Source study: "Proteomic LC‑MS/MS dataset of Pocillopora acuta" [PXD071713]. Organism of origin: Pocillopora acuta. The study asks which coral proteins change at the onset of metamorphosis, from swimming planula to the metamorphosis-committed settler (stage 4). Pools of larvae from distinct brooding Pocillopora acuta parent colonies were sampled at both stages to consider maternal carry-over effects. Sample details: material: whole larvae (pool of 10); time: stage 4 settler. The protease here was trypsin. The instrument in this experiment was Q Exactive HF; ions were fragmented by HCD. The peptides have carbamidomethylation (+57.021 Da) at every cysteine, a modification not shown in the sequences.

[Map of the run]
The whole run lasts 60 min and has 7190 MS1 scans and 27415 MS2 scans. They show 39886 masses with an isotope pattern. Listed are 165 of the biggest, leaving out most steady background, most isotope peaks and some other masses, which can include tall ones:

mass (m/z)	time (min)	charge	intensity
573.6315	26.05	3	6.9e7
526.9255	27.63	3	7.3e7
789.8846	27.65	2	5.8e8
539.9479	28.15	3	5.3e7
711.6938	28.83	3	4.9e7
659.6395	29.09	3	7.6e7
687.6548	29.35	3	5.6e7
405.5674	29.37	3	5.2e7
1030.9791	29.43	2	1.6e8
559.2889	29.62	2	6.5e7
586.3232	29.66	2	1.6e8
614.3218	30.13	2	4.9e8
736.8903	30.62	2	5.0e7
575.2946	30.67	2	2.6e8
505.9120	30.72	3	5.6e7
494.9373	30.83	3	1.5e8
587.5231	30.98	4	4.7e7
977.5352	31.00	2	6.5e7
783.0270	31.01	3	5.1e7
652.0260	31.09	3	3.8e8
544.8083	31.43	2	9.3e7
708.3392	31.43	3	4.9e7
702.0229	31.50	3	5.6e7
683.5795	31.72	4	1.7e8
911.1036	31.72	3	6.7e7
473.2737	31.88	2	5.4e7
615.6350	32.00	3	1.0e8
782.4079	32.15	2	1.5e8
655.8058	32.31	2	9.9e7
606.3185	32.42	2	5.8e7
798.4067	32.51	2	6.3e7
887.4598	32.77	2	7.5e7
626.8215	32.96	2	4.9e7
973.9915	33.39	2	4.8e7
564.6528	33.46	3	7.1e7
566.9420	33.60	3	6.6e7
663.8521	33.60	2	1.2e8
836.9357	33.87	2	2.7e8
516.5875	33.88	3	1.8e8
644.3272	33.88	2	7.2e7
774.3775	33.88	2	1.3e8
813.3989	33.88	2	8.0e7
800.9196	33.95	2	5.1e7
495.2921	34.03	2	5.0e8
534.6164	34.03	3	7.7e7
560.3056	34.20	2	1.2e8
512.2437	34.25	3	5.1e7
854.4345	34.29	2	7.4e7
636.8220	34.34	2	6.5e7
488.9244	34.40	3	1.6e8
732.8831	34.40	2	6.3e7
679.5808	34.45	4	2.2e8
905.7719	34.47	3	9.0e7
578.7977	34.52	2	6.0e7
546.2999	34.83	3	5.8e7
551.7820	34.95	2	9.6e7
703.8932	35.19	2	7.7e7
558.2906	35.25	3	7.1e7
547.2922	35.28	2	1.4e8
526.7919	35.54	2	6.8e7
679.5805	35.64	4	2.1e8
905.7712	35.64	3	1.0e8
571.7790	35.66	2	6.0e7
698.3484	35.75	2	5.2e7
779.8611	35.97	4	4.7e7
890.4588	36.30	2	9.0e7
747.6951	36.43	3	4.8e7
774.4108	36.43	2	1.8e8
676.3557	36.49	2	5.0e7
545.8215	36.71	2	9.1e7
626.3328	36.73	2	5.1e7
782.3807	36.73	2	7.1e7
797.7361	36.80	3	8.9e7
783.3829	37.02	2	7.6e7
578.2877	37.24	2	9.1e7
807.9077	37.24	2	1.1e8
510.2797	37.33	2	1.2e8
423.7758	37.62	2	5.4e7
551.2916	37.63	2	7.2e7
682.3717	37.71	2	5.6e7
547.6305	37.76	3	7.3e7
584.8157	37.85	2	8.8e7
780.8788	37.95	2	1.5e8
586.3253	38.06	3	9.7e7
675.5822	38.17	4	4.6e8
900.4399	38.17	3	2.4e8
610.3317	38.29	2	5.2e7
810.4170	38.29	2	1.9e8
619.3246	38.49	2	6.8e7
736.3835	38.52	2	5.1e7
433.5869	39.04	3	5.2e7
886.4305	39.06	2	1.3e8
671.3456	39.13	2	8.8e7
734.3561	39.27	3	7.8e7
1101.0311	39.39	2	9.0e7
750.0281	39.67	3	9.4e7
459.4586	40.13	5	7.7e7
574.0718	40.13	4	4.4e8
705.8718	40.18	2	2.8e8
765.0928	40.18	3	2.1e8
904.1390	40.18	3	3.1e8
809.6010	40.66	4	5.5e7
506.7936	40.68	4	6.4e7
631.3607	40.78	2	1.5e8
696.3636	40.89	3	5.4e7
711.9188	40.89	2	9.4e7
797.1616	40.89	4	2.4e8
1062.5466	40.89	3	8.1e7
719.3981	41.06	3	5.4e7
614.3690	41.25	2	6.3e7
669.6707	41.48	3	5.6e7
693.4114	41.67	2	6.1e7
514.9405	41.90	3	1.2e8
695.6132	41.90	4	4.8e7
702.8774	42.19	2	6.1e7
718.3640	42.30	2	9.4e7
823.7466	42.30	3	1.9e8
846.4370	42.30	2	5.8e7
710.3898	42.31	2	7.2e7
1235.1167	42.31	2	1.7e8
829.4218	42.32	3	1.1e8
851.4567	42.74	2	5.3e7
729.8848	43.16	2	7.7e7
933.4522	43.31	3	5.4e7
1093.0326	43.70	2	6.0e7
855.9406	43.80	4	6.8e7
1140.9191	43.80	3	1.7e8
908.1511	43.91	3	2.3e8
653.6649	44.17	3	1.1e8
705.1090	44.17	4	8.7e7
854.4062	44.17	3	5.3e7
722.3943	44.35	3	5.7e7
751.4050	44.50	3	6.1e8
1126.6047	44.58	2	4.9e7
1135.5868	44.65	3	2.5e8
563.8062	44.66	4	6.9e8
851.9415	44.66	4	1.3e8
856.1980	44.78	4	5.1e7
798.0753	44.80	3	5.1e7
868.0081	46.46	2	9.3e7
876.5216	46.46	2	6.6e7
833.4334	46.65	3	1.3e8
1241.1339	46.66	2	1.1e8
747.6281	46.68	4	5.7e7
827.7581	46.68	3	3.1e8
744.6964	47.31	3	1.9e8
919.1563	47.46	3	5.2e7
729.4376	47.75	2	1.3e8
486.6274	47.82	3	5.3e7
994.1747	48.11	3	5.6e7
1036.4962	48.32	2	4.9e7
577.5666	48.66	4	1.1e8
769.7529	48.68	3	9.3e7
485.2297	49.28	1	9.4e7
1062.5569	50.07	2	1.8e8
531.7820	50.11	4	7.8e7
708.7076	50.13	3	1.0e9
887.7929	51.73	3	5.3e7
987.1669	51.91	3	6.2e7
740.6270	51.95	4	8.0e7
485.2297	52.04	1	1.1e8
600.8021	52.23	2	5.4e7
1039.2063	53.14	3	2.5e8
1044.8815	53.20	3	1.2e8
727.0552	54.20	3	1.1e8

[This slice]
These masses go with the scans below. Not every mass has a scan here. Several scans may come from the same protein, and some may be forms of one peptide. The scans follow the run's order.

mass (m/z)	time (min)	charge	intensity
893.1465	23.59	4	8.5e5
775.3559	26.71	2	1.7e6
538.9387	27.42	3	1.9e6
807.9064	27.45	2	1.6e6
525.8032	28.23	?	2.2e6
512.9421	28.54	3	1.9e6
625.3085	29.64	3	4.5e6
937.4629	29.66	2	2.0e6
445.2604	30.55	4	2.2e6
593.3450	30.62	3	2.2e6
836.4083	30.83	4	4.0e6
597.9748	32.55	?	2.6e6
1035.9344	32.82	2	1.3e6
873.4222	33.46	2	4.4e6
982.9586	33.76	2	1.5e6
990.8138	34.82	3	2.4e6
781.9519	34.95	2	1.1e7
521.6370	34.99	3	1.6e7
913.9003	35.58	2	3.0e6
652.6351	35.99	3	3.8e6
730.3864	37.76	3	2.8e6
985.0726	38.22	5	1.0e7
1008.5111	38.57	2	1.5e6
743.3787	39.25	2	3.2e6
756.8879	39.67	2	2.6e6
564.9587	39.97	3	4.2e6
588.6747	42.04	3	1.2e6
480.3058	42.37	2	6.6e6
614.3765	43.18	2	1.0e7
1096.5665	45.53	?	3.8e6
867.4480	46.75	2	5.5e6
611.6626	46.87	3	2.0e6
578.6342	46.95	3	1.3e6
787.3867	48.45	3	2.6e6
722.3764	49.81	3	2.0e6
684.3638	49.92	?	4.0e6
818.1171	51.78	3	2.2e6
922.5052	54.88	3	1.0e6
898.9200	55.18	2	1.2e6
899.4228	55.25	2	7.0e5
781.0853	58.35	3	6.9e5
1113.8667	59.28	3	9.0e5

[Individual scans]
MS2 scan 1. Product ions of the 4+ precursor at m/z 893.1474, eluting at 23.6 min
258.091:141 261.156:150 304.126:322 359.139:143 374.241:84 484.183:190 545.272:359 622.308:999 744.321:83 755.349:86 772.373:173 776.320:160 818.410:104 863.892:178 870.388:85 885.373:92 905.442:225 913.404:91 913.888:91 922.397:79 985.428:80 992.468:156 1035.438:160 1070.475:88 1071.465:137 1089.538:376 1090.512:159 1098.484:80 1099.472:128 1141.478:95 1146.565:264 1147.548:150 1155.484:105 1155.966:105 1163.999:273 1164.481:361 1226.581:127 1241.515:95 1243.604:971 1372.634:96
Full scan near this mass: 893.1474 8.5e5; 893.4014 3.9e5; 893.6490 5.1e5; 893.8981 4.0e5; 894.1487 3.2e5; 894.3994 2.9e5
Matched peaks: 258.091 [b2+], 261.156 [y2+], 359.139 [b3+], 374.241 [y3+], 484.183 [int(PPCE)], 545.272 [y10++], 622.308 [y12++], 755.349 [b7-NH3+], 772.373 [b7+], 776.320 [b20+++], 818.410 [y7+], 863.892 [y16++], 905.442 [y8+], 913.404 [b16-H2O++], 913.888 [b16-NH3++], 922.397 [b16++], 985.428 [y26+++], 992.468 [y9+], 1089.538 [y10+], 1099.472 [b19++], 1146.565 [y11+], 1155.484 [b20-NH3++], 1163.999 [b20++], 1226.581 [y12-NH3+], 1243.604 [y12+], 1372.634 [y13+]
Suggested sequence: CPTGSIRPPANDKECCPPCEPGPSSGNCLLNK, probability 0.90

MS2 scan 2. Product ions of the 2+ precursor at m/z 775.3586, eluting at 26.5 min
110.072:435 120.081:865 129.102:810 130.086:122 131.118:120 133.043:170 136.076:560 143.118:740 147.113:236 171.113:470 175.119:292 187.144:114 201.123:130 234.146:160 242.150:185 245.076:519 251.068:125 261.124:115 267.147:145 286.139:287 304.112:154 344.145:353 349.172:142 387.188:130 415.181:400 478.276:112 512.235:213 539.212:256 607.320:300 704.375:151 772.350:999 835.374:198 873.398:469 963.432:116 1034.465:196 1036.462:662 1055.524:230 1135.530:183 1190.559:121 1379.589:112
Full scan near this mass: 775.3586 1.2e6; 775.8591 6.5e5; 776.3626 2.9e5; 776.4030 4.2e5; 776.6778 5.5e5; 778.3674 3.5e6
Matched peaks: 129.102 [y1-H2O+], 130.086 [y1-NH3+], 136.076 [immonium Y], 143.118 [a2+], 147.113 [y1+], 171.113 [b2+], 234.146 [y2+], 245.076 [int(DE)], 261.124 [int(PY)], 286.139 [b3+], 344.145 [int(VDE)], 349.172 [y3+], 387.188 [a4+], 415.181 [b4+], 512.235 [y4+], 539.212 [int(PYYD)], 772.350 [y6+], 873.398 [y7+], 1036.462 [y8+], 1135.530 [y9+], 1379.589 [y11+]
Suggested sequence: AVDEVYTPYYDSK, probability 0.99

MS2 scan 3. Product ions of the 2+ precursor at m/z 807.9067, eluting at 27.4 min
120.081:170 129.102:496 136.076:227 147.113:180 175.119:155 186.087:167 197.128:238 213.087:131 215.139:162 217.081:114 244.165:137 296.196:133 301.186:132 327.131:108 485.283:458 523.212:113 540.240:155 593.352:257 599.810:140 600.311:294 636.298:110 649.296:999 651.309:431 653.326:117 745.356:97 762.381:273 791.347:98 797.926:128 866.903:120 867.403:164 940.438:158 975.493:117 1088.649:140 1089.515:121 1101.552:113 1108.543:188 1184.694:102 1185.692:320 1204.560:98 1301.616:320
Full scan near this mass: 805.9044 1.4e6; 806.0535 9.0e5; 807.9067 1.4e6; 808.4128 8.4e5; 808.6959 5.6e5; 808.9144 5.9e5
Matched peaks: 129.102 [y1-H2O+], 147.113 [y1+], 197.128 [b2-H2O+], 215.139 [b2+], 296.196 [b3-H2O+], 327.131 [int(PDN)], 540.240 [int(PDNGGV)], 649.296 [y6+], 651.309 [y13++], 745.356 [y7-NH3+], 762.381 [y7+], 975.493 [y10+], 1204.560 [y12+], 1301.616 [y13+]
Suggested sequence: LTVPDNGGVIPASCSK, probability 0.90

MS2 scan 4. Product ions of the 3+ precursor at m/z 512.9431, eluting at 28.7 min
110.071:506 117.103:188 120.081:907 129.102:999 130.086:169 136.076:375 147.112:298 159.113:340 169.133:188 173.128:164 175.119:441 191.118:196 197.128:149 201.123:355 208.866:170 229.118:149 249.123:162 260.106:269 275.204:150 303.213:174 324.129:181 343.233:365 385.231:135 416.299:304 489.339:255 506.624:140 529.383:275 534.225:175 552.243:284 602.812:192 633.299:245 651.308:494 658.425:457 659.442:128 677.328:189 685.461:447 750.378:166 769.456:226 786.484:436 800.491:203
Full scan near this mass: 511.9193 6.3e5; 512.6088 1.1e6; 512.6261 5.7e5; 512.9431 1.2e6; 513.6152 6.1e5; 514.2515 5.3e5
Matched peaks: 120.081 [immonium F], 129.102 [y1-H2O+], 130.086 [y1-NH3+], 147.112 [y1+], 260.106 [b2+], 275.204 [y2+], 343.233 [y6++], 489.339 [y4+], 685.461 [y6+], 800.491 [y7+]
Suggested sequence: VCFETVDPVTIKK via the M+1 peak, probability 0.99

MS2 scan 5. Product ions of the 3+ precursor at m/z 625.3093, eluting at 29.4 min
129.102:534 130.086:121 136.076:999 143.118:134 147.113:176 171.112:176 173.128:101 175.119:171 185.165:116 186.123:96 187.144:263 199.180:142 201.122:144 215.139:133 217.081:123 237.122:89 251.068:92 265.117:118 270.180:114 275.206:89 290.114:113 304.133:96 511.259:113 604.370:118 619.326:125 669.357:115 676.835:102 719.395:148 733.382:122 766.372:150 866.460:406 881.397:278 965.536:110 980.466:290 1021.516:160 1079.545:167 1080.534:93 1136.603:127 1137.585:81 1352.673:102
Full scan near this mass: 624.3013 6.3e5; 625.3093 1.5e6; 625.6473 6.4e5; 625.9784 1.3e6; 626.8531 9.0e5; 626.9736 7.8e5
Matched peaks: 129.102 [y1-H2O+], 130.086 [y1-NH3+], 136.076 [immonium Y], 147.113 [y1+], 187.144 [int(TL-CO)], 215.139 [int(TL)], 217.081 [int(DT)], 237.122 [int(YT-CO)], 265.117 [int(YT)], 275.206 [y2+], 290.114 [b3-H2O+], 604.370 [y5+], 619.326 [y11++], 676.835 [y12++], 719.395 [y6+], 733.382 [y13++], 866.460 [y7+], 965.536 [y8+], 1136.603 [y10+], 1352.673 [y12+]
Suggested sequence: GSYTLDTGNVFDTEVKK, probability 0.99

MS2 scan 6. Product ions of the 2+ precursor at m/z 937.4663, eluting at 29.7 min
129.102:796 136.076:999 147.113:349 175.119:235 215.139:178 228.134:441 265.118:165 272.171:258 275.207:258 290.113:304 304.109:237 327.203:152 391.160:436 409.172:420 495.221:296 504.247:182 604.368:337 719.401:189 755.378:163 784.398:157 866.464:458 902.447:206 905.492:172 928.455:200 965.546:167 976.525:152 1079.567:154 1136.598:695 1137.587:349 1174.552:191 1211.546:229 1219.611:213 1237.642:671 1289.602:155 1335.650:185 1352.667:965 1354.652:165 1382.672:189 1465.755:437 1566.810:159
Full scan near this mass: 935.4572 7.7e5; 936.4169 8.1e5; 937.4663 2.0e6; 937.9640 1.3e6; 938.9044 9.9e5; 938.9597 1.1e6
Same neutral mass as scan 5, in a different charge state and at about the same time. The peaks in common include scan 5's y1+, y2+, y5+, y6+, y7+, y8+, y10+ and y12+.
Matched peaks: 129.102 [y1-H2O+], 136.076 [immonium Y], 147.113 [y1+], 215.139 [int(TL)], 265.118 [int(YT)], 275.207 [y2+], 290.113 [b3-H2O+], 391.160 [b4-H2O+], 409.172 [b4+], 504.247 [b5-H2O+], 604.368 [y5+], 719.401 [y6+], 866.464 [y7+], 928.455 [prec-H2O++], 965.546 [y8+], 1079.567 [y9+], 1136.598 [y10+], 1237.642 [y11+], 1335.650 [y12-NH3+], 1352.667 [y12+], 1465.755 [y13+], 1566.810 [y14+]
Suggested sequence: GSYTLDTGNVFDTEVKK, probability 0.99

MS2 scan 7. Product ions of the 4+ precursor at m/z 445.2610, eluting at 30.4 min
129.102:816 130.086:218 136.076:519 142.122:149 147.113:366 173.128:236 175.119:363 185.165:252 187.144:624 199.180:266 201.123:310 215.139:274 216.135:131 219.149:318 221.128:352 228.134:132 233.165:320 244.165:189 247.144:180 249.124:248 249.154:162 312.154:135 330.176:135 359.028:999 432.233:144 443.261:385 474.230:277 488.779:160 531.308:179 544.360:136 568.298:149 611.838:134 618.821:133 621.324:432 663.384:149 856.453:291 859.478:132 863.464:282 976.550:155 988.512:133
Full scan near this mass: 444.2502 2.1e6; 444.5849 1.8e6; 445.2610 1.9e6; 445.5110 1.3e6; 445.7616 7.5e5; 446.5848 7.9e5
Matched peaks: 129.102 [y1-H2O+], 130.086 [y1-NH3+], 136.076 [immonium Y], 147.113 [y1+], 216.135 [b2+], 312.154 [int(PDV)], 330.176 [b3+], 432.233 [y7++], 443.261 [b4+], 488.779 [y8++], 611.838 [y10++], 621.324 [y5+], 863.464 [y7+], 976.550 [y8+]
Suggested sequence: SKNILFVINKPDVYK, probability 0.99

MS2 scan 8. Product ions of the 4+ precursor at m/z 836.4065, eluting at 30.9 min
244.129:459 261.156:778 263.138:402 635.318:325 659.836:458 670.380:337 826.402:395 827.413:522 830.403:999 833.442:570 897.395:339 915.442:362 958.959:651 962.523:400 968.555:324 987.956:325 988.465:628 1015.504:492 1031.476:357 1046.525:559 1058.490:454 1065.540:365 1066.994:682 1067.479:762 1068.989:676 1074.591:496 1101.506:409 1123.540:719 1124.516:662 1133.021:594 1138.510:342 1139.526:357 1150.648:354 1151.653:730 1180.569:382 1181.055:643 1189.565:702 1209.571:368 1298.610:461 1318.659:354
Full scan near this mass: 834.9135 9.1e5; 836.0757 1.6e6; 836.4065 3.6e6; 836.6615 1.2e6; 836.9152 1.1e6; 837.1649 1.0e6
Matched peaks: 244.129 [b3+], 670.380 [y12++], 915.442 [y16++], 958.959 [y17++], 968.555 [y8+], 1015.504 [y18++], 1101.506 [b11+]
Suggested sequence: SGVMLPANSDEIVLSSNCENSAVTVNKEHLK, probability 0.60

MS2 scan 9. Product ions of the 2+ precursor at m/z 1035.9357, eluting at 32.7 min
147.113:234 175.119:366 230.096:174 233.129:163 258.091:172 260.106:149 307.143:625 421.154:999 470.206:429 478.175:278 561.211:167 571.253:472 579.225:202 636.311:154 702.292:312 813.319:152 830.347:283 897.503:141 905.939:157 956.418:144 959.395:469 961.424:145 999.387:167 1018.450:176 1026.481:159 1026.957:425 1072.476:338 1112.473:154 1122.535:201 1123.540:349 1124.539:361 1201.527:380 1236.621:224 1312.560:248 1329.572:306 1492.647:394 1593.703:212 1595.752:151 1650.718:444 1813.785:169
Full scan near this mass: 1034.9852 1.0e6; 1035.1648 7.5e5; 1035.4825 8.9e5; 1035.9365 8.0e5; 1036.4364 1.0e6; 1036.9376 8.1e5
Matched peaks: 147.113 [y1+], 230.096 [a2+], 258.091 [b2+], 260.106 [int(QM)], 307.143 [y2+], 421.154 [b3+], 470.206 [y3+], 478.175 [b4+], 561.211 [b5-H2O+], 571.253 [y4+], 579.225 [b5+], 702.292 [y5+], 813.319 [y6-NH3+], 830.347 [y6+], 959.395 [y7+], 999.387 [b8+], 1072.476 [y8+], 1112.473 [b9+], 1201.527 [y9+], 1312.560 [y10-NH3+], 1329.572 [y10+], 1492.647 [y11+], 1593.703 [y12+], 1650.718 [y13+], 1813.785 [y14+]
Suggested sequence: CPYGTYQEIEQMTYCK, probability 0.99

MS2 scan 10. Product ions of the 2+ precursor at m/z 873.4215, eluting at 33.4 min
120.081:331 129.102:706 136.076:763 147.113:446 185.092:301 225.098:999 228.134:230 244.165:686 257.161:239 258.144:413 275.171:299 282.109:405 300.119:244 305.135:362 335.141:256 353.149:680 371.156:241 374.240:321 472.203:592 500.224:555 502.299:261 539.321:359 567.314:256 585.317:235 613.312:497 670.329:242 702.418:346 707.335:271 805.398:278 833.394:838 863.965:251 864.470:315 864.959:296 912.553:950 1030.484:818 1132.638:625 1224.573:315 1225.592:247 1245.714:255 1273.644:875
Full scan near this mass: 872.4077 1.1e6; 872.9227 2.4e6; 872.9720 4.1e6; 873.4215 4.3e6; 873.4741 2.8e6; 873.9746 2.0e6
Matched peaks: 120.081 [immonium F], 129.102 [y1-H2O+], 147.113 [y1+], 185.092 [a2+], 244.165 [y2+], 282.109 [b3-H2O+], 300.119 [b3+], 353.149 [b4-H2O+], 371.156 [b4+], 472.203 [b5+], 567.314 [int(PGGELI)], 707.335 [y7+], 1273.644 [y13+]
Suggested sequence: DPSATPGGELIFGGSDPK via the M+1 peak, probability 0.90

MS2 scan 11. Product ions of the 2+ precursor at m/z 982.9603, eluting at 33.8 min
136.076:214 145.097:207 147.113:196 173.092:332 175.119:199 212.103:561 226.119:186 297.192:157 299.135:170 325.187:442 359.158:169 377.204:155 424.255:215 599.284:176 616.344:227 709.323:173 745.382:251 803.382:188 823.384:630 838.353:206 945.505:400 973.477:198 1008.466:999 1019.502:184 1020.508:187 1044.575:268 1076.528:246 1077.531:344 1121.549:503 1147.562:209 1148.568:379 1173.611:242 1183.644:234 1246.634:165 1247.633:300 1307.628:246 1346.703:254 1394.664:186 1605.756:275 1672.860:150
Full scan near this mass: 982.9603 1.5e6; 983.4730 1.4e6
Matched peaks: 145.097 [a2+], 147.113 [y1+], 173.092 [b2+], 226.119 [b3-H2O+], 299.135 [int(PNS)], 359.158 [b4+], 377.204 [y3+], 709.323 [y6+], 803.382 [y14++], 838.353 [y7+], 1008.466 [y9+], 1121.549 [y10+], 1307.628 [y11+], 1394.664 [y12+], 1605.756 [y14+]
Suggested sequence: TAADPNSWIGLECTATEK via the M+1 peak, probability 0.99

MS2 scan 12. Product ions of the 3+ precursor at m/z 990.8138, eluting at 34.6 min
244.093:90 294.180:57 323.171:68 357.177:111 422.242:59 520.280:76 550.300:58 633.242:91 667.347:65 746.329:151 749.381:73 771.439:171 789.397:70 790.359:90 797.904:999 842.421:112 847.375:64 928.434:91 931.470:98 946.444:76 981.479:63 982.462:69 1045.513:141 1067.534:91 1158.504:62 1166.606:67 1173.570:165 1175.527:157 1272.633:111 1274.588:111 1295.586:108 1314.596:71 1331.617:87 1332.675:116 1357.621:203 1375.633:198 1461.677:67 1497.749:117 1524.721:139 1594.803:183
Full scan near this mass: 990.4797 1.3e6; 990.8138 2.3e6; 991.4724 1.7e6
Matched peaks: 323.171 [int(PPQ)], 422.242 [int(PPQV)], 550.300 [int(PPQVQ)], 633.242 [b5+], 746.329 [b6+], 749.381 [y13++], 771.439 [y7+], 789.397 [y14-NH3++], 797.904 [y14++], 847.375 [b7+], 928.434 [b8-H2O+], 931.470 [y8+], 946.444 [b8+], 1045.513 [y9+], 1158.504 [b10-NH3+], 1173.570 [y10+], 1175.527 [b10+], 1272.633 [y11+], 1274.588 [b11+], 1357.621 [b12-H2O+], 1375.633 [b12+], 1497.749 [y13+], 1594.803 [y14+]
Suggested sequence: SCTFHITVNDVTPPQVQNCPASIVER via the M+1 peak, probability 0.99

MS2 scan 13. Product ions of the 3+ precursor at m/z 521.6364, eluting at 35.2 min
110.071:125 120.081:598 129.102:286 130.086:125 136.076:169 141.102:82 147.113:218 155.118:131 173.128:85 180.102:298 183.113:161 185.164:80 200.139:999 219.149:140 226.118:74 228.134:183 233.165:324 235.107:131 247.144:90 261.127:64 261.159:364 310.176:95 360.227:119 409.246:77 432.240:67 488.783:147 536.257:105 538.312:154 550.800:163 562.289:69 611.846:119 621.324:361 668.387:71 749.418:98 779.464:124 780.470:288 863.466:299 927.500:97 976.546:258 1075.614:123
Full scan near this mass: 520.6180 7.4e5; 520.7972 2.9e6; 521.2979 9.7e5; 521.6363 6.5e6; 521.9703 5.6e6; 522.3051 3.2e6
Compared with scan 7, this peptide measures about 215.13 Da lighter. Shared peaks include scan 7's y1+, y5+, y7+, y8+ and y10++. Shifted by that mass: that scan's b4+ to 228.134 (b2+ here).
Matched peaks: 120.081 [immonium F], 129.102 [y1-H2O+], 130.086 [y1-NH3+], 136.076 [immonium Y], 147.113 [y1+], 200.139 [a2+], 219.149 [int(FV-CO)], 228.134 [b2+], 233.165 [int(LF-CO)], 247.144 [int(FV)], 261.159 [int(LF)], 310.176 [y2+], 360.227 [int(LFV)], 409.246 [y3+], 538.312 [y9++], 611.846 [y10++], 621.324 [y5+], 668.387 [y11++], 749.418 [y6+], 863.466 [y7+], 976.546 [y8+], 1075.614 [y9+]
Suggested sequence: NILFVINKPDVYK, probability 0.99

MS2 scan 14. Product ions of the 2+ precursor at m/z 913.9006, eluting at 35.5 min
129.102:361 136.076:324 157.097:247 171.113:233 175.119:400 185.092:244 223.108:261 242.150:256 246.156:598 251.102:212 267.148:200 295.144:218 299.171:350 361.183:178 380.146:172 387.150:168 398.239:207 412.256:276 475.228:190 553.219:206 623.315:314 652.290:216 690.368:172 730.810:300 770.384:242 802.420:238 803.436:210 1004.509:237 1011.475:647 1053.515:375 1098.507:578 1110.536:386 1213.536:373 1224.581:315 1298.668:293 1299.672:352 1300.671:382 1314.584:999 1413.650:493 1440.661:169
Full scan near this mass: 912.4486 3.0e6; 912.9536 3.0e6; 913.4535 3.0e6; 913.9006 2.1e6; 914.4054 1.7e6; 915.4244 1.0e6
Matched peaks: 136.076 [immonium Y], 157.097 [a2+], 175.119 [y1+], 185.092 [b2+], 246.156 [y2+], 361.183 [y3+], 387.150 [b4+], 623.315 [y5+], 770.384 [y6+], 1053.515 [y8+], 1110.536 [y9+], 1224.581 [y10+], 1440.661 [y12+]
Suggested sequence: SPSDSENGPWFYVDAR, probability 0.99

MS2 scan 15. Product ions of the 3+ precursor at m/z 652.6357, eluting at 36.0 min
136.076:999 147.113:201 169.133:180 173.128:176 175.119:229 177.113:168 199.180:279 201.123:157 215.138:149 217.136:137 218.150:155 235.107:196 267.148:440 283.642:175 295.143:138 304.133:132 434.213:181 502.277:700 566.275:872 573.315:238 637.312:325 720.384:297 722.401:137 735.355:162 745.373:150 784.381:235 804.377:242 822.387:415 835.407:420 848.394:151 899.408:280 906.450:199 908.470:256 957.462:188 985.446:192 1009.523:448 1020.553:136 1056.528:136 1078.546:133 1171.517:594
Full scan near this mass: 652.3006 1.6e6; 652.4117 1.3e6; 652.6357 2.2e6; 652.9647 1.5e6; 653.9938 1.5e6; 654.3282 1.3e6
Matched peaks: 136.076 [immonium Y], 175.119 [y1+], 235.107 [int(FS)], 283.642 [y4++], 434.213 [b3+], 502.277 [y4-CH4SO+], 566.275 [y4+], 573.315 [y5-CH4SO+], 637.312 [y5+], 720.384 [y6-CH4SO+], 735.355 [b6+], 784.381 [y6+], 804.377 [b7-H2O+], 822.387 [b7+], 835.407 [y7-CH4SO+], 899.408 [y7+], 906.450 [y8-CH4SO+], 957.462 [a8+], 985.446 [b8+], 1171.517 [b10+]
Suggested sequence: NYRPGFSYADFAPM(ox)FR via the M+1 peak, probability 0.95

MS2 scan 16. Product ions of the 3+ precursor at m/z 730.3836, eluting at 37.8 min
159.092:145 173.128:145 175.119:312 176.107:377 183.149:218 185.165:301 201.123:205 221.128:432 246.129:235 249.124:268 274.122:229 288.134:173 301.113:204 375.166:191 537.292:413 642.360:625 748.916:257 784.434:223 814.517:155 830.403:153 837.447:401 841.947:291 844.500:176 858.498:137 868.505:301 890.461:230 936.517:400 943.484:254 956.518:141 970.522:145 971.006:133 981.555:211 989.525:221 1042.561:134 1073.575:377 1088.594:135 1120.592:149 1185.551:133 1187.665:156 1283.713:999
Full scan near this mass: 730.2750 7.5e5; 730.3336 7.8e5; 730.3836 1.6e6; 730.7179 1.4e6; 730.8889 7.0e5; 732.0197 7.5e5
Matched peaks: 173.128 [int(SI-CO)], 175.119 [y1+], 201.123 [int(SI)], 221.128 [a2+], 249.124 [b2+], 288.134 [b3-H2O+], 301.113 [int(DAGG)], 375.166 [b4-H2O+], 537.292 [y9++], 642.360 [y11++], 748.916 [y14++], 784.434 [y15++], 837.447 [y7+], 841.947 [y16++], 936.517 [y8+], 970.522 [y19++], 1073.575 [y9+], 1283.713 [y11+]
Suggested sequence: FTGSIDAGGVPIHVEVITGYR via the M+1 peak, probability 0.90

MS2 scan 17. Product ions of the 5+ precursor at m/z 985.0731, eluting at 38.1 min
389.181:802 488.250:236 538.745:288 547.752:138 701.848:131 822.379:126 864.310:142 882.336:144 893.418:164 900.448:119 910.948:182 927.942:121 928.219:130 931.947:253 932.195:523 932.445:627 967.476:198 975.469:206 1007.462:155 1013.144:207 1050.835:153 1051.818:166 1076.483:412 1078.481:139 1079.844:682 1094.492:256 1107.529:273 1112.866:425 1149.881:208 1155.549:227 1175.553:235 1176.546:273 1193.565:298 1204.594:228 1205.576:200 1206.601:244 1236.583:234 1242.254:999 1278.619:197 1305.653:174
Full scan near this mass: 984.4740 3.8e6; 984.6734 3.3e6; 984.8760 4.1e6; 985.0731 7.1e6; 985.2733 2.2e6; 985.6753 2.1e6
Matched peaks: none
Suggested sequence: no peptide assigned

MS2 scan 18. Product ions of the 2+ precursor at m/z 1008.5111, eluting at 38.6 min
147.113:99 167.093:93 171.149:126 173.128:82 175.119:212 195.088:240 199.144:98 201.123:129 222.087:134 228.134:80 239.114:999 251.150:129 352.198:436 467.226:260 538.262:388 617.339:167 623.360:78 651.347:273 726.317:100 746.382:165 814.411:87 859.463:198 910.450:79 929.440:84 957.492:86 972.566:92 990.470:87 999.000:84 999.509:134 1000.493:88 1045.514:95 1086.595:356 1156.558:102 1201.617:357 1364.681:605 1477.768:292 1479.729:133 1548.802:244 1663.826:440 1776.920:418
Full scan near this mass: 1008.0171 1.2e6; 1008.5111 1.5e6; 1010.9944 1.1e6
Matched peaks: 173.128 [int(LS-CO)], 175.119 [y1+], 201.123 [int(LS)], 228.134 [int(NL)], 239.114 [b2+], 251.150 [int(HL)], 352.198 [b3+], 467.226 [b4+], 538.262 [b5+], 617.339 [y5+], 651.347 [b6+], 746.382 [y6+], 814.411 [b7+], 859.463 [y7+], 929.440 [b8+], 957.492 [y16++], 999.000 [prec-H2O++], 999.509 [prec-NH3++], 1086.595 [y9+], 1156.558 [b10+], 1201.617 [y10+], 1364.681 [y11+], 1477.768 [y12+], 1548.802 [y13+], 1663.826 [y14+], 1776.920 [y15+]
Suggested sequence: THLDALYDNLLEQNLSR via the M+1 peak, probability 0.99

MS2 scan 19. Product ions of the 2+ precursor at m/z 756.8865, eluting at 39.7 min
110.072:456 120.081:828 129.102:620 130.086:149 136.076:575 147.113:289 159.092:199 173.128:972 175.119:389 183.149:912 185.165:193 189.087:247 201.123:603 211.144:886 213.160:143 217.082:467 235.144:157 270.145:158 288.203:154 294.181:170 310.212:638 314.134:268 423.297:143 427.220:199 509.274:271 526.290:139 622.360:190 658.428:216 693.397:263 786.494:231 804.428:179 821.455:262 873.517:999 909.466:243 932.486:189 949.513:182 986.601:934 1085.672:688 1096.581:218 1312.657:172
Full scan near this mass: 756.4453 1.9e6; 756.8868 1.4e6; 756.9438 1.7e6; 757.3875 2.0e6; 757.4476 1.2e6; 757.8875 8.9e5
Matched peaks: 120.081 [immonium F], 129.102 [y1-H2O+], 130.086 [y1-NH3+], 147.113 [y1+], 173.128 [a2+], 201.123 [b2+], 270.145 [b3-H2O+], 294.181 [y2+], 509.274 [y4+], 622.360 [y5+], 693.397 [y6+], 804.428 [y7-NH3+], 821.455 [y7+], 932.486 [y8-NH3+], 949.513 [y8+], 1096.581 [y9+], 1312.657 [y11+]
Suggested sequence: SLSEFQQALNTFK, probability 0.99
Probably mixed in: SEPIVLSQSVAILR, 2+, precursor 756.44. Ions: 175.119 [y1+], 217.082 [b2+], 288.203 [y2+], 314.134 [b3+], 427.220 [b4+], 526.290 [b5+], 658.428 [y6+], 873.517 [y8+], 986.601 [y9+], 1085.672 [y10+]

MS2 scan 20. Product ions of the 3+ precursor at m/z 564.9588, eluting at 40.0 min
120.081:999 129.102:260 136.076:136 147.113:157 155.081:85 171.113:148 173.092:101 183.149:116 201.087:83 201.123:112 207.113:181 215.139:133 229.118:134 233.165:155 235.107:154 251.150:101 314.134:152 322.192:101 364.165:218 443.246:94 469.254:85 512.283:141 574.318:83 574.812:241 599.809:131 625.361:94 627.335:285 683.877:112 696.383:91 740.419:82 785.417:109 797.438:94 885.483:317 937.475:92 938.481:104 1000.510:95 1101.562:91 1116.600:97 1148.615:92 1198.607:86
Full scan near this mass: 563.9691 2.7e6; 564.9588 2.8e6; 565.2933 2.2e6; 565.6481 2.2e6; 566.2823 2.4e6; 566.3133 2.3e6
Matched peaks: 120.081 [immonium F], 129.102 [y1-H2O+], 136.076 [immonium Y], 147.113 [y1+], 201.123 [int(LD-CO)], 207.113 [a2+], 229.118 [int(LD)], 235.107 [b2+], 251.150 [int(IH)], 314.134 [int(PTD)], 364.165 [b3-H2O+], 443.246 [y7++], 512.283 [y4+], 599.809 [y10++], 625.361 [y5+], 885.483 [y7+], 1000.510 [y8+], 1101.562 [y9+], 1198.607 [y10+]
Suggested sequence: FSFIPTDPYIHLDK, probability 0.99

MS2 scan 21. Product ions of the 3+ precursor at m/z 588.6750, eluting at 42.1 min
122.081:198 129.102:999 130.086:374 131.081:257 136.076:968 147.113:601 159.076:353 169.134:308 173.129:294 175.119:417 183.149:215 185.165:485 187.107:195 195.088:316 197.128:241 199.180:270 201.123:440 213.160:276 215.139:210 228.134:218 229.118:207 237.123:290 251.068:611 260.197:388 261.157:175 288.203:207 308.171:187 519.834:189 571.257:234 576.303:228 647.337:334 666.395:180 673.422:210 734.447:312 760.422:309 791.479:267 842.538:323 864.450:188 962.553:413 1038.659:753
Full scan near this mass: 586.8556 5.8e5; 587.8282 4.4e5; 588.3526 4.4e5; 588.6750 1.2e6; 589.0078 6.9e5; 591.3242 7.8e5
Matched peaks: 129.102 [y1-H2O+], 130.086 [y1-NH3+], 131.081 [a2+], 147.113 [y1+], 159.076 [b2+], 260.197 [y2+], 308.171 [int(LGH)], 519.834 [y10++], 673.422 [y13++], 842.538 [y8+], 1038.659 [y10+]
Suggested sequence: GTM(ox)LLGHPVADLAVILK, probability 0.90

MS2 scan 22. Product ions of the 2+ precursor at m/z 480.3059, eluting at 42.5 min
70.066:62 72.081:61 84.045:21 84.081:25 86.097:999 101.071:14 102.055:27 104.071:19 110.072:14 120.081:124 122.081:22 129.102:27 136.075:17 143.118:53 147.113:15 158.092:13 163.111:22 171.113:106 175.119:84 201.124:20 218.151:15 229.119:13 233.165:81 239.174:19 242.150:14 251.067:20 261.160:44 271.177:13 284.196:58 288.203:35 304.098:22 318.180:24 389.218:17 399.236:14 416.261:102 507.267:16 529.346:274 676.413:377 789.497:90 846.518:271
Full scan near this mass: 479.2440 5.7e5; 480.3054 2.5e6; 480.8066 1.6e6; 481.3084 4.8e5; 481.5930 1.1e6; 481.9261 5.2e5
Matched peaks: 84.045 [immonium Q-NH3], 86.097 [immonium L/I], 101.071 [immonium Q], 120.081 [immonium F], 143.118 [a2+], 158.092 [y1-NH3+], 171.113 [b2+], 175.119 [y1+], 233.165 [int(LF-CO)], 242.150 [int(LQ)], 261.160 [int(LF)], 271.177 [y2-NH3+], 284.196 [b3+], 288.203 [y2+], 318.180 [int(GLF)], 389.218 [int(FLQ)], 399.236 [y3-NH3+], 416.261 [y3+], 529.346 [y4+], 676.413 [y5+], 789.497 [y6+], 846.518 [y7+]
Suggested sequence: LGLFLQLR, probability 0.99

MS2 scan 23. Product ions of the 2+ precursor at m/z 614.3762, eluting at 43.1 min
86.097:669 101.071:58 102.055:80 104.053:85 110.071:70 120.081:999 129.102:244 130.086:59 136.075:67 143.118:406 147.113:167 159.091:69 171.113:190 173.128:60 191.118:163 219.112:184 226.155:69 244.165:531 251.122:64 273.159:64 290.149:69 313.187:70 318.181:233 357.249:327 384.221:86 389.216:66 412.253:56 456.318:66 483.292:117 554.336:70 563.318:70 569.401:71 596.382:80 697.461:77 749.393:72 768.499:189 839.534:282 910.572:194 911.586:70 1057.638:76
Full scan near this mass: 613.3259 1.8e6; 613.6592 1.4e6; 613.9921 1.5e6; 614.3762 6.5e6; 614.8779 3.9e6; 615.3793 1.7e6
Matched peaks: 86.097 [immonium L/I], 101.071 [immonium Q], 120.081 [immonium F], 129.102 [y1-H2O+], 130.086 [y1-NH3+], 143.118 [a2+], 147.113 [y1+], 171.113 [b2+], 191.118 [int(FA-CO)], 219.112 [int(FA)], 226.155 [y2-H2O+], 244.165 [y2+], 290.149 [int(FAA)], 313.187 [int(AQL)], 318.181 [b3+], 357.249 [y3+], 384.221 [int(AAQL)], 389.216 [b4+], 412.253 [int(AQLV)], 456.318 [y4+], 569.401 [y5+], 697.461 [y6+], 768.499 [y7+], 839.534 [y8+], 910.572 [y9+], 1057.638 [y10+]
Suggested sequence: GIFAAAQLVLPK, probability 0.98

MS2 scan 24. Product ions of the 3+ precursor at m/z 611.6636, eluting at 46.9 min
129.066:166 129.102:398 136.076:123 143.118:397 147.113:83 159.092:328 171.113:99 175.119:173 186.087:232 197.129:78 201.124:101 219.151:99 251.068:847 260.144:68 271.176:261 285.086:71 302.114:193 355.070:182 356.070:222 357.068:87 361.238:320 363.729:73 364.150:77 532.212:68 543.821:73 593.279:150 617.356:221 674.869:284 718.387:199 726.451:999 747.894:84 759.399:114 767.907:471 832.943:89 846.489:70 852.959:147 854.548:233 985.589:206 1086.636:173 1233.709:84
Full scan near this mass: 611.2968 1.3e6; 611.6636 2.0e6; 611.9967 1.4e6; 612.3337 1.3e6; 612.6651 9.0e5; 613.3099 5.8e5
Matched peaks: 129.066 [b2+], 143.118 [int(GL-CO)], 159.092 [immonium W], 171.113 [int(GL)], 175.119 [y1+], 186.087 [b3+], 197.129 [int(PV)], 260.144 [int(MK)], 271.176 [y2-NH3+], 302.114 [int(WD)], 363.729 [y6++], 364.150 [int(DFT)], 543.821 [y9++], 617.356 [y10++], 674.869 [y11++], 726.451 [y6+], 759.399 [y12-NH3++], 767.907 [y12++], 852.959 [y14++], 854.548 [y7+], 985.589 [y8+], 1086.636 [y9+], 1233.709 [y10+]
Suggested sequence: GAGLWDFTMKPVELLR, probability 0.99

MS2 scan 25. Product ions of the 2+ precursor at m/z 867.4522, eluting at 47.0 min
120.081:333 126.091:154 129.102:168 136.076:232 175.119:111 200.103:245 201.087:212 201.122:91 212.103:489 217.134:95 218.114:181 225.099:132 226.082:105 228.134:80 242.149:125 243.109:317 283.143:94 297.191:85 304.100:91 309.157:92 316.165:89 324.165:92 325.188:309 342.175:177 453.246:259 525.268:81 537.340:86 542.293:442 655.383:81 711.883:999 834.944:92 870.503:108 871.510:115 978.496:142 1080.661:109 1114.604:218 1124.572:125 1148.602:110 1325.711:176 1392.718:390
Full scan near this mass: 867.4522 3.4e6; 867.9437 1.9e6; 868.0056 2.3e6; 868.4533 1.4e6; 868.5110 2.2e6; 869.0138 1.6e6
Matched peaks: 120.081 [immonium F], 129.102 [y1-H2O+], 136.076 [immonium Y], 225.099 [b2-H2O+], 226.082 [b2-NH3+], 243.109 [b2+], 316.165 [int(PFA)], 324.165 [b3-H2O+], 342.175 [b3+], 978.496 [y8+], 1148.602 [y10+], 1392.718 [y12+]
Suggested sequence: QNVPFAVYSSFSFIK, probability 0.90

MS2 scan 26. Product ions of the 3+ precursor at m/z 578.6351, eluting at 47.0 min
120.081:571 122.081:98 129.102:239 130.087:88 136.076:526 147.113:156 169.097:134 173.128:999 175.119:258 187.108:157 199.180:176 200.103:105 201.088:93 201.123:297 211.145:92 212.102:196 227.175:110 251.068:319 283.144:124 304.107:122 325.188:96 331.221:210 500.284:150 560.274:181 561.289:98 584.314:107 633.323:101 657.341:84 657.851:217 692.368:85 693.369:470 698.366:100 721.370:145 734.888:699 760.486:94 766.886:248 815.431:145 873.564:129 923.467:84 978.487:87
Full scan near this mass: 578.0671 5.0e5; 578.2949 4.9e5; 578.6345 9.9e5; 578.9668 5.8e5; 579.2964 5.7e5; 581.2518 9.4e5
Matched peaks: 120.081 [immonium F], 173.128 [a2+], 175.119 [y1+], 201.123 [b2+], 331.221 [y2+], 584.314 [y9++], 657.851 [y10++], 693.369 [y11++], 734.888 [y12-CH4SO++], 766.886 [y12++], 923.467 [y7-NH3+]
Suggested sequence: SIM(ox)AFNLSFLFDRR via the M+1 peak, probability 0.90

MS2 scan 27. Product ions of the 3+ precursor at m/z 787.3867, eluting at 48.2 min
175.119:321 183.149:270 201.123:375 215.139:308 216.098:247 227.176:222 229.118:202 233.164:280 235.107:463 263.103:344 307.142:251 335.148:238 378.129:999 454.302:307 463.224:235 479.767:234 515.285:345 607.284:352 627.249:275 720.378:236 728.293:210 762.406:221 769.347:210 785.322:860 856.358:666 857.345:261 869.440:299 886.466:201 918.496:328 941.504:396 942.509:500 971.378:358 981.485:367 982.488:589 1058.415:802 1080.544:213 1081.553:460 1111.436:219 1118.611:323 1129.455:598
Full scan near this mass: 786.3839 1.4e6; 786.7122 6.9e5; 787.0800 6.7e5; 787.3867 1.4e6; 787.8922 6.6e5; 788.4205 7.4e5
Matched peaks: 175.119 [y1+], 215.139 [b2+], 335.148 [y2+], 627.249 [y4+], 728.293 [y5+], 762.406 [b7+], 785.322 [y6+], 856.358 [y7+], 971.378 [y8+], 1058.415 [y9+], 1111.436 [y10-H2O+], 1118.611 [b11+], 1129.455 [y10+]
Suggested sequence: LTGVEYVITAAIASDAGTYECR, probability 0.99

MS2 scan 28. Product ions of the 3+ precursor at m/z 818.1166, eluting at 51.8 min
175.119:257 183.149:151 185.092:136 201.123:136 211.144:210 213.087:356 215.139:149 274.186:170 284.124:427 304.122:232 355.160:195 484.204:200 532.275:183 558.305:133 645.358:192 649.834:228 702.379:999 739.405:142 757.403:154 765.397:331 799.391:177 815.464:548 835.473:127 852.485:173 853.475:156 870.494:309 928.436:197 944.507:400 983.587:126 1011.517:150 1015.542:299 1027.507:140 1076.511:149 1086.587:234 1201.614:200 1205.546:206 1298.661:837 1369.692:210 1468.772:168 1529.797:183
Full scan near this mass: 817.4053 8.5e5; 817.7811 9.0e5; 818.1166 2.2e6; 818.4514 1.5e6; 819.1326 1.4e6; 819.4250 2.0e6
Matched peaks: 175.119 [y1+], 185.092 [int(PD-CO)], 201.123 [int(TV)], 213.087 [int(PD)], 215.139 [b2+], 274.186 [y2+], 284.124 [int(APD)], 355.160 [int(APDA)], 484.204 [int(PDAAE)], 532.275 [y4+], 645.358 [y5+], 649.834 [y12++], 702.379 [y6+], 739.405 [b7-H2O+], 757.403 [b7+], 815.464 [y7+], 852.485 [b8-H2O+], 853.475 [b8-NH3+], 870.494 [b8+], 944.507 [y8+], 983.587 [b9+], 1015.542 [y9+], 1086.587 [y10+], 1201.614 [y11+], 1298.661 [y12+], 1369.692 [y13+], 1468.772 [y14+]
Suggested sequence: ITTVLDNLIVAPDAAELGLEEVR via the M+1 peak, probability 0.99

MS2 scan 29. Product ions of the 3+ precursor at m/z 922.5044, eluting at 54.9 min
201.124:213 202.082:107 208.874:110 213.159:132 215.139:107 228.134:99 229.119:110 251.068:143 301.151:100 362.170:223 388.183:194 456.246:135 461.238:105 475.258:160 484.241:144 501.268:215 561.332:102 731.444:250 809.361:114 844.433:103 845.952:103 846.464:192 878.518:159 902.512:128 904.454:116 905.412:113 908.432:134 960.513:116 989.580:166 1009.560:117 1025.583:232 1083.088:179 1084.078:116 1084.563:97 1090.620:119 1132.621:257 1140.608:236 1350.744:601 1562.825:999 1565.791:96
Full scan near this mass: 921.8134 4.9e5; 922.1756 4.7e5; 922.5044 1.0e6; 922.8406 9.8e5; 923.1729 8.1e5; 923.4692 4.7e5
Matched peaks: 201.124 [b2+], 202.082 [int(SN)], 215.139 [int(TI)], 229.119 [int(DL)], 301.151 [int(SNV)], 362.170 [int(FVD)], 388.183 [int(SSNV)], 461.238 [int(VFVD)], 475.258 [int(FVDL)], 484.241 [b5-NH3+], 501.268 [b5+], 561.332 [y5+], 731.444 [y7+], 846.464 [b8+], 878.518 [y8+], 902.512 [y16++], 1009.560 [y18++], 1025.583 [y9+], 1083.088 [y19++], 1132.621 [y20++], 1140.608 [y10+], 1350.744 [y12+], 1562.825 [y14+]
Suggested sequence: LSSNVVFVDLKPDPIDFFGIATITR via the M+1 peak, probability 0.99

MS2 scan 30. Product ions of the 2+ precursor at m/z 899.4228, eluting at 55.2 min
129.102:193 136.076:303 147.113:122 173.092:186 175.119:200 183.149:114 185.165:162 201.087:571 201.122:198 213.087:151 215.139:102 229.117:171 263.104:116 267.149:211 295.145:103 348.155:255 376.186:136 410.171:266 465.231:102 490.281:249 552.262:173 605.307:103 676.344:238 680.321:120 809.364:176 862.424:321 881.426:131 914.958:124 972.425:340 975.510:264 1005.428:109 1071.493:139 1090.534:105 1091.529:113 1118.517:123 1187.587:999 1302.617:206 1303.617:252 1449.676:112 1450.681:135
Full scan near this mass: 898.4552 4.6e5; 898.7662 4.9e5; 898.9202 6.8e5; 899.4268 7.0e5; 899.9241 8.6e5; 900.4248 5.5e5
Matched peaks: 173.092 [a2+], 175.119 [y1+], 201.087 [b2+], 201.122 [int(DL-CO)], 213.087 [int(DP)], 229.117 [int(DL)], 263.104 [int(FD)], 267.149 [int(FF-CO)], 295.145 [int(FF)], 348.155 [b3+], 410.171 [int(FFD)], 490.281 [y4+], 605.307 [y5+], 676.344 [y6+], 862.424 [y7+], 975.510 [y8+], 1090.534 [y9+], 1091.529 [y9+ M+1], 1187.587 [y10+], 1302.617 [y11+], 1303.617 [y11+ M+1], 1449.676 [y12+], 1450.681 [y12+ M+1]
Suggested sequence: AEFFDPDLWADMLAR via the M+1 peak, probability 0.99

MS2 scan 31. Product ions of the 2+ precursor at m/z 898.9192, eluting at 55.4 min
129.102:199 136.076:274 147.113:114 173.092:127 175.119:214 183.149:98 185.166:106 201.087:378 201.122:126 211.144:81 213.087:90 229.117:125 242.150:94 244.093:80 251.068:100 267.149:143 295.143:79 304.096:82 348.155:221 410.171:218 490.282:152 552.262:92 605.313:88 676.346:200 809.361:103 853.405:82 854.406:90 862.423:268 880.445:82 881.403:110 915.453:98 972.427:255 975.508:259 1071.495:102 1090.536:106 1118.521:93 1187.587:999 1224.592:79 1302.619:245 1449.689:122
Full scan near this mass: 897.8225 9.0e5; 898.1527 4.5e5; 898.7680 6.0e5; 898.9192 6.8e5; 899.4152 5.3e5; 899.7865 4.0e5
Matched peaks: 173.092 [a2+], 175.119 [y1+], 201.087 [b2+], 201.122 [int(DL-CO)], 213.087 [int(DP)], 229.117 [int(DL)], 267.149 [int(FF-CO)], 295.143 [int(FF)], 348.155 [b3+], 410.171 [int(FFD)], 490.282 [y4+], 605.313 [y5+], 676.346 [y6+], 854.406 [y14-H2O++], 862.423 [y7+], 975.508 [y8+], 1090.536 [y9+], 1187.587 [y10+], 1302.619 [y11+], 1449.689 [y12+]
Suggested sequence: AEFFDPDLWADMLAR, probability 0.99

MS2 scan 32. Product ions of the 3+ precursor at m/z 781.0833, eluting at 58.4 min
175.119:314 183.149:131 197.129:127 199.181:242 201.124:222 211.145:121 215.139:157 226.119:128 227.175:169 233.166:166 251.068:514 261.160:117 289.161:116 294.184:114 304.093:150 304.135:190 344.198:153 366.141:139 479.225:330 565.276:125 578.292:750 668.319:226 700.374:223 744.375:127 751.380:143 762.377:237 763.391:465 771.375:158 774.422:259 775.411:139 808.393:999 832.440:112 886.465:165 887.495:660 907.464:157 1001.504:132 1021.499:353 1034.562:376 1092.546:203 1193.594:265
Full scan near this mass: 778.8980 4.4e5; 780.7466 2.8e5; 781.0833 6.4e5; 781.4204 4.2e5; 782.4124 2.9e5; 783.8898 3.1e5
Matched peaks: 197.129 [y3++], 199.181 [a2+], 227.175 [b2+], 294.184 [y2+], 775.411 [prec-NH3+++], 1001.504 [y17++]
Suggested sequence: IIIPPLSASDLPCQWAWVFK, probability 0.60

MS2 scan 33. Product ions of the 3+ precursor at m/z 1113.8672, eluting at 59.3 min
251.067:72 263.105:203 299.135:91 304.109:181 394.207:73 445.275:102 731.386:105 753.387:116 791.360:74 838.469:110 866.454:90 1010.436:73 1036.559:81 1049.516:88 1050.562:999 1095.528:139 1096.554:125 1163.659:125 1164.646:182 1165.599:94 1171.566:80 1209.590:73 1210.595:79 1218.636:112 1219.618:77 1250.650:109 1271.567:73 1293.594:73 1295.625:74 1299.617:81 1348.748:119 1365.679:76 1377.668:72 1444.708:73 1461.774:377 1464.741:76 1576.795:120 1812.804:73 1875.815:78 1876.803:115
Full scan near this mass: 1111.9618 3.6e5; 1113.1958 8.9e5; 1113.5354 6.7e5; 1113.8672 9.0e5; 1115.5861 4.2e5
Matched peaks: 299.135 [int(PNS)], 445.275 [y4+], 731.386 [y13++], 838.469 [y7+], 1010.436 [b10+], 1050.562 [y9+], 1163.659 [y10+], 1461.774 [y13+], 1576.795 [y14+], 1812.804 [b18-CH4SO+], 1876.803 [b18+]
Suggested sequence: GKADSGTFMDM(ox)LSSFGIN(deam)PNSLPDFFVNALK via the M+2 peak, probability 0.55

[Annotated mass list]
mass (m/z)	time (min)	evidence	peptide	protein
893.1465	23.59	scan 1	CPTGSIRPPANDKECCPPCEPGPSSGNCLLNK	CTCK domain-containing protein (A0A3M6T8M8)
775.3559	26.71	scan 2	AVDEVYTPYYDSK	Uncharacterized protein (A0AAU9WL43)
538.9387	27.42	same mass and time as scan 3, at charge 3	LTVPDNGGVIPASCSK	Uncharacterized protein (A0AAU9WL43)
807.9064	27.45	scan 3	LTVPDNGGVIPASCSK	Uncharacterized protein (A0AAU9WL43)
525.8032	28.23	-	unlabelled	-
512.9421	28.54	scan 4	VCFETVDPVTIKK via the M+1 peak	Uncharacterized protein (A0AAU9WL43)
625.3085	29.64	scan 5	GSYTLDTGNVFDTEVKK	Uncharacterized protein (A0AAU9WL43)
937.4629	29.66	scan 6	GSYTLDTGNVFDTEVKK	Uncharacterized protein (A0AAU9WL43)
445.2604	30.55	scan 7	SKNILFVINKPDVYK	NAC-A/B domain-containing protein (A0A3M6U1C8)
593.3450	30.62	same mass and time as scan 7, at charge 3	SKNILFVINKPDVYK	NAC-A/B domain-containing protein (A0A3M6U1C8)
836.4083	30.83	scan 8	SGVMLPANSDEIVLSSNCENSAVTVNKEHLK (uncertain)	Uncharacterized protein (A0AAU9WL43), if the peptide is right
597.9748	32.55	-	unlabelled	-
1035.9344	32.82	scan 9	CPYGTYQEIEQMTYCK	Uncharacterized protein (A0AAU9WL43)
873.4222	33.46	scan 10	DPSATPGGELIFGGSDPK via the M+1 peak	Peptidase A1 domain-containing protein (A0A3M6TH93)
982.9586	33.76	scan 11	TAADPNSWIGLECTATEK via the M+1 peak	Uncharacterized protein (A0AAU9WL43)
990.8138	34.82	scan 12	SCTFHITVNDVTPPQVQNCPASIVER via the M+1 peak	Uncharacterized protein (A0AAU9WL43)
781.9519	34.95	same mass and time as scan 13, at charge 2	NILFVINKPDVYK	NAC-A/B domain-containing protein (A0A3M6U1C8)
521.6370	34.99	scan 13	NILFVINKPDVYK	NAC-A/B domain-containing protein (A0A3M6U1C8)
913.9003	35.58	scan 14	SPSDSENGPWFYVDAR	Uncharacterized protein (A0AAU9WL43)
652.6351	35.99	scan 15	NYRPGFSYADFAPM(ox)FR via the M+1 peak	alpha-L-fucosidase (A0A3M6TXZ1)
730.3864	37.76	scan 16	FTGSIDAGGVPIHVEVITGYR via the M+1 peak	Uncharacterized protein (A0AAU9WL43)
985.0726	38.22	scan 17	unlabelled	-
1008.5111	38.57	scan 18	THLDALYDNLLEQNLSR via the M+1 peak	PCI domain-containing protein (A0AAU9XRE9)
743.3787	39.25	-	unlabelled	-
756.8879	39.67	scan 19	SLSEFQQALNTFK	PCI domain-containing protein (A0AAU9XRE9)
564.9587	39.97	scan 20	FSFIPTDPYIHLDK	Uncharacterized protein (A0AAU9WL43)
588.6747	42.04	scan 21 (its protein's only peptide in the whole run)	GTM(ox)LLGHPVADLAVILK	DZF domain-containing protein (A0A3M6V236) (rests on one peptide)
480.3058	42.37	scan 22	LGLFLQLR	Uncharacterized protein (A0AAU9WL43)
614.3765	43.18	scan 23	GIFAAAQLVLPK	Uncharacterized protein (A0AAU9WL43)
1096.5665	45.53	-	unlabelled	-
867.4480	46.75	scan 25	QNVPFAVYSSFSFIK	a variant or close relative of Uncharacterized protein (A0AAU9WL43)
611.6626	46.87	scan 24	GAGLWDFTMKPVELLR	Uncharacterized protein (A0AAU9WL43)
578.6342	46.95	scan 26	SIM(ox)AFNLSFLFDRR via the M+1 peak	-
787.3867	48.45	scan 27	LTGVEYVITAAIASDAGTYECR	Uncharacterized protein (A0AAU9WL43)
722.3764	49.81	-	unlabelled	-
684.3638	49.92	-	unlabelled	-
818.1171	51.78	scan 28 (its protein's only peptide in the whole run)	ITTVLDNLIVAPDAAELGLEEVR via the M+1 peak	DZF domain-containing protein (A0A3M6V236) (rests on one peptide)
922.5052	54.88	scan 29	LSSNVVFVDLKPDPIDFFGIATITR via the M+1 peak	Uncharacterized protein (A0AAU9WL43)
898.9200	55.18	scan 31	AEFFDPDLWADMLAR	alpha-L-fucosidase (A0A3M6TXZ1)
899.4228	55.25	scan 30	AEFFDPDLWADMLAR via the M+1 peak	alpha-L-fucosidase (A0A3M6TXZ1)
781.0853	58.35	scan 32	IIIPPLSASDLPCQWAWVFK (uncertain)	alpha-L-fucosidase (A0A3M6TXZ1), if the peptide is right
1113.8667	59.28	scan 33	GKADSGTFMDM(ox)LSSFGIN(deam)PNSLPDFFVNALK via the M+2 peak (uncertain)	Uncharacterized protein (A0AAU9WL43), if the peptide is right

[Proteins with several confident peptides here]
- Scans 2, 3, 4, 5, 6, 9, 11, 12, 14, 16, 20, 22, 23, 24, 25, 27 and 29: 16 peptides of Uncharacterized protein (PMEA_00007631, A0AAU9WL43, Pocillopora meandrina) or of its close relatives. Scans 8 and 33 may belong here too.
- Scans 7 and 13: 2 peptides of NAC-A/B domain-containing protein (pdam_00012583, A0A3M6U1C8, Pocillopora damicornis). These scans cover residues 93-107 of its 209 residues.
- Scans 15, 30 and 31: 2 peptides of alpha-L-fucosidase (pdam_00000569, A0A3M6TXZ1, Pocillopora damicornis). These scans cover residues 223-253 of its 596 residues. Scan 32 may belong here too.
- Scans 18 and 19: 2 peptides of PCI domain-containing protein (PMEA_00027667, A0AAU9XRE9, Pocillopora meandrina). These scans cover residues 295-307 and 318-334 of its 419 residues.
- Scans 21 and 28: 2 peptides of DZF domain-containing protein (pdam_00001164, A0A3M6V236, Pocillopora damicornis). These scans cover residues 84-106 and 114-130 of its 408 residues.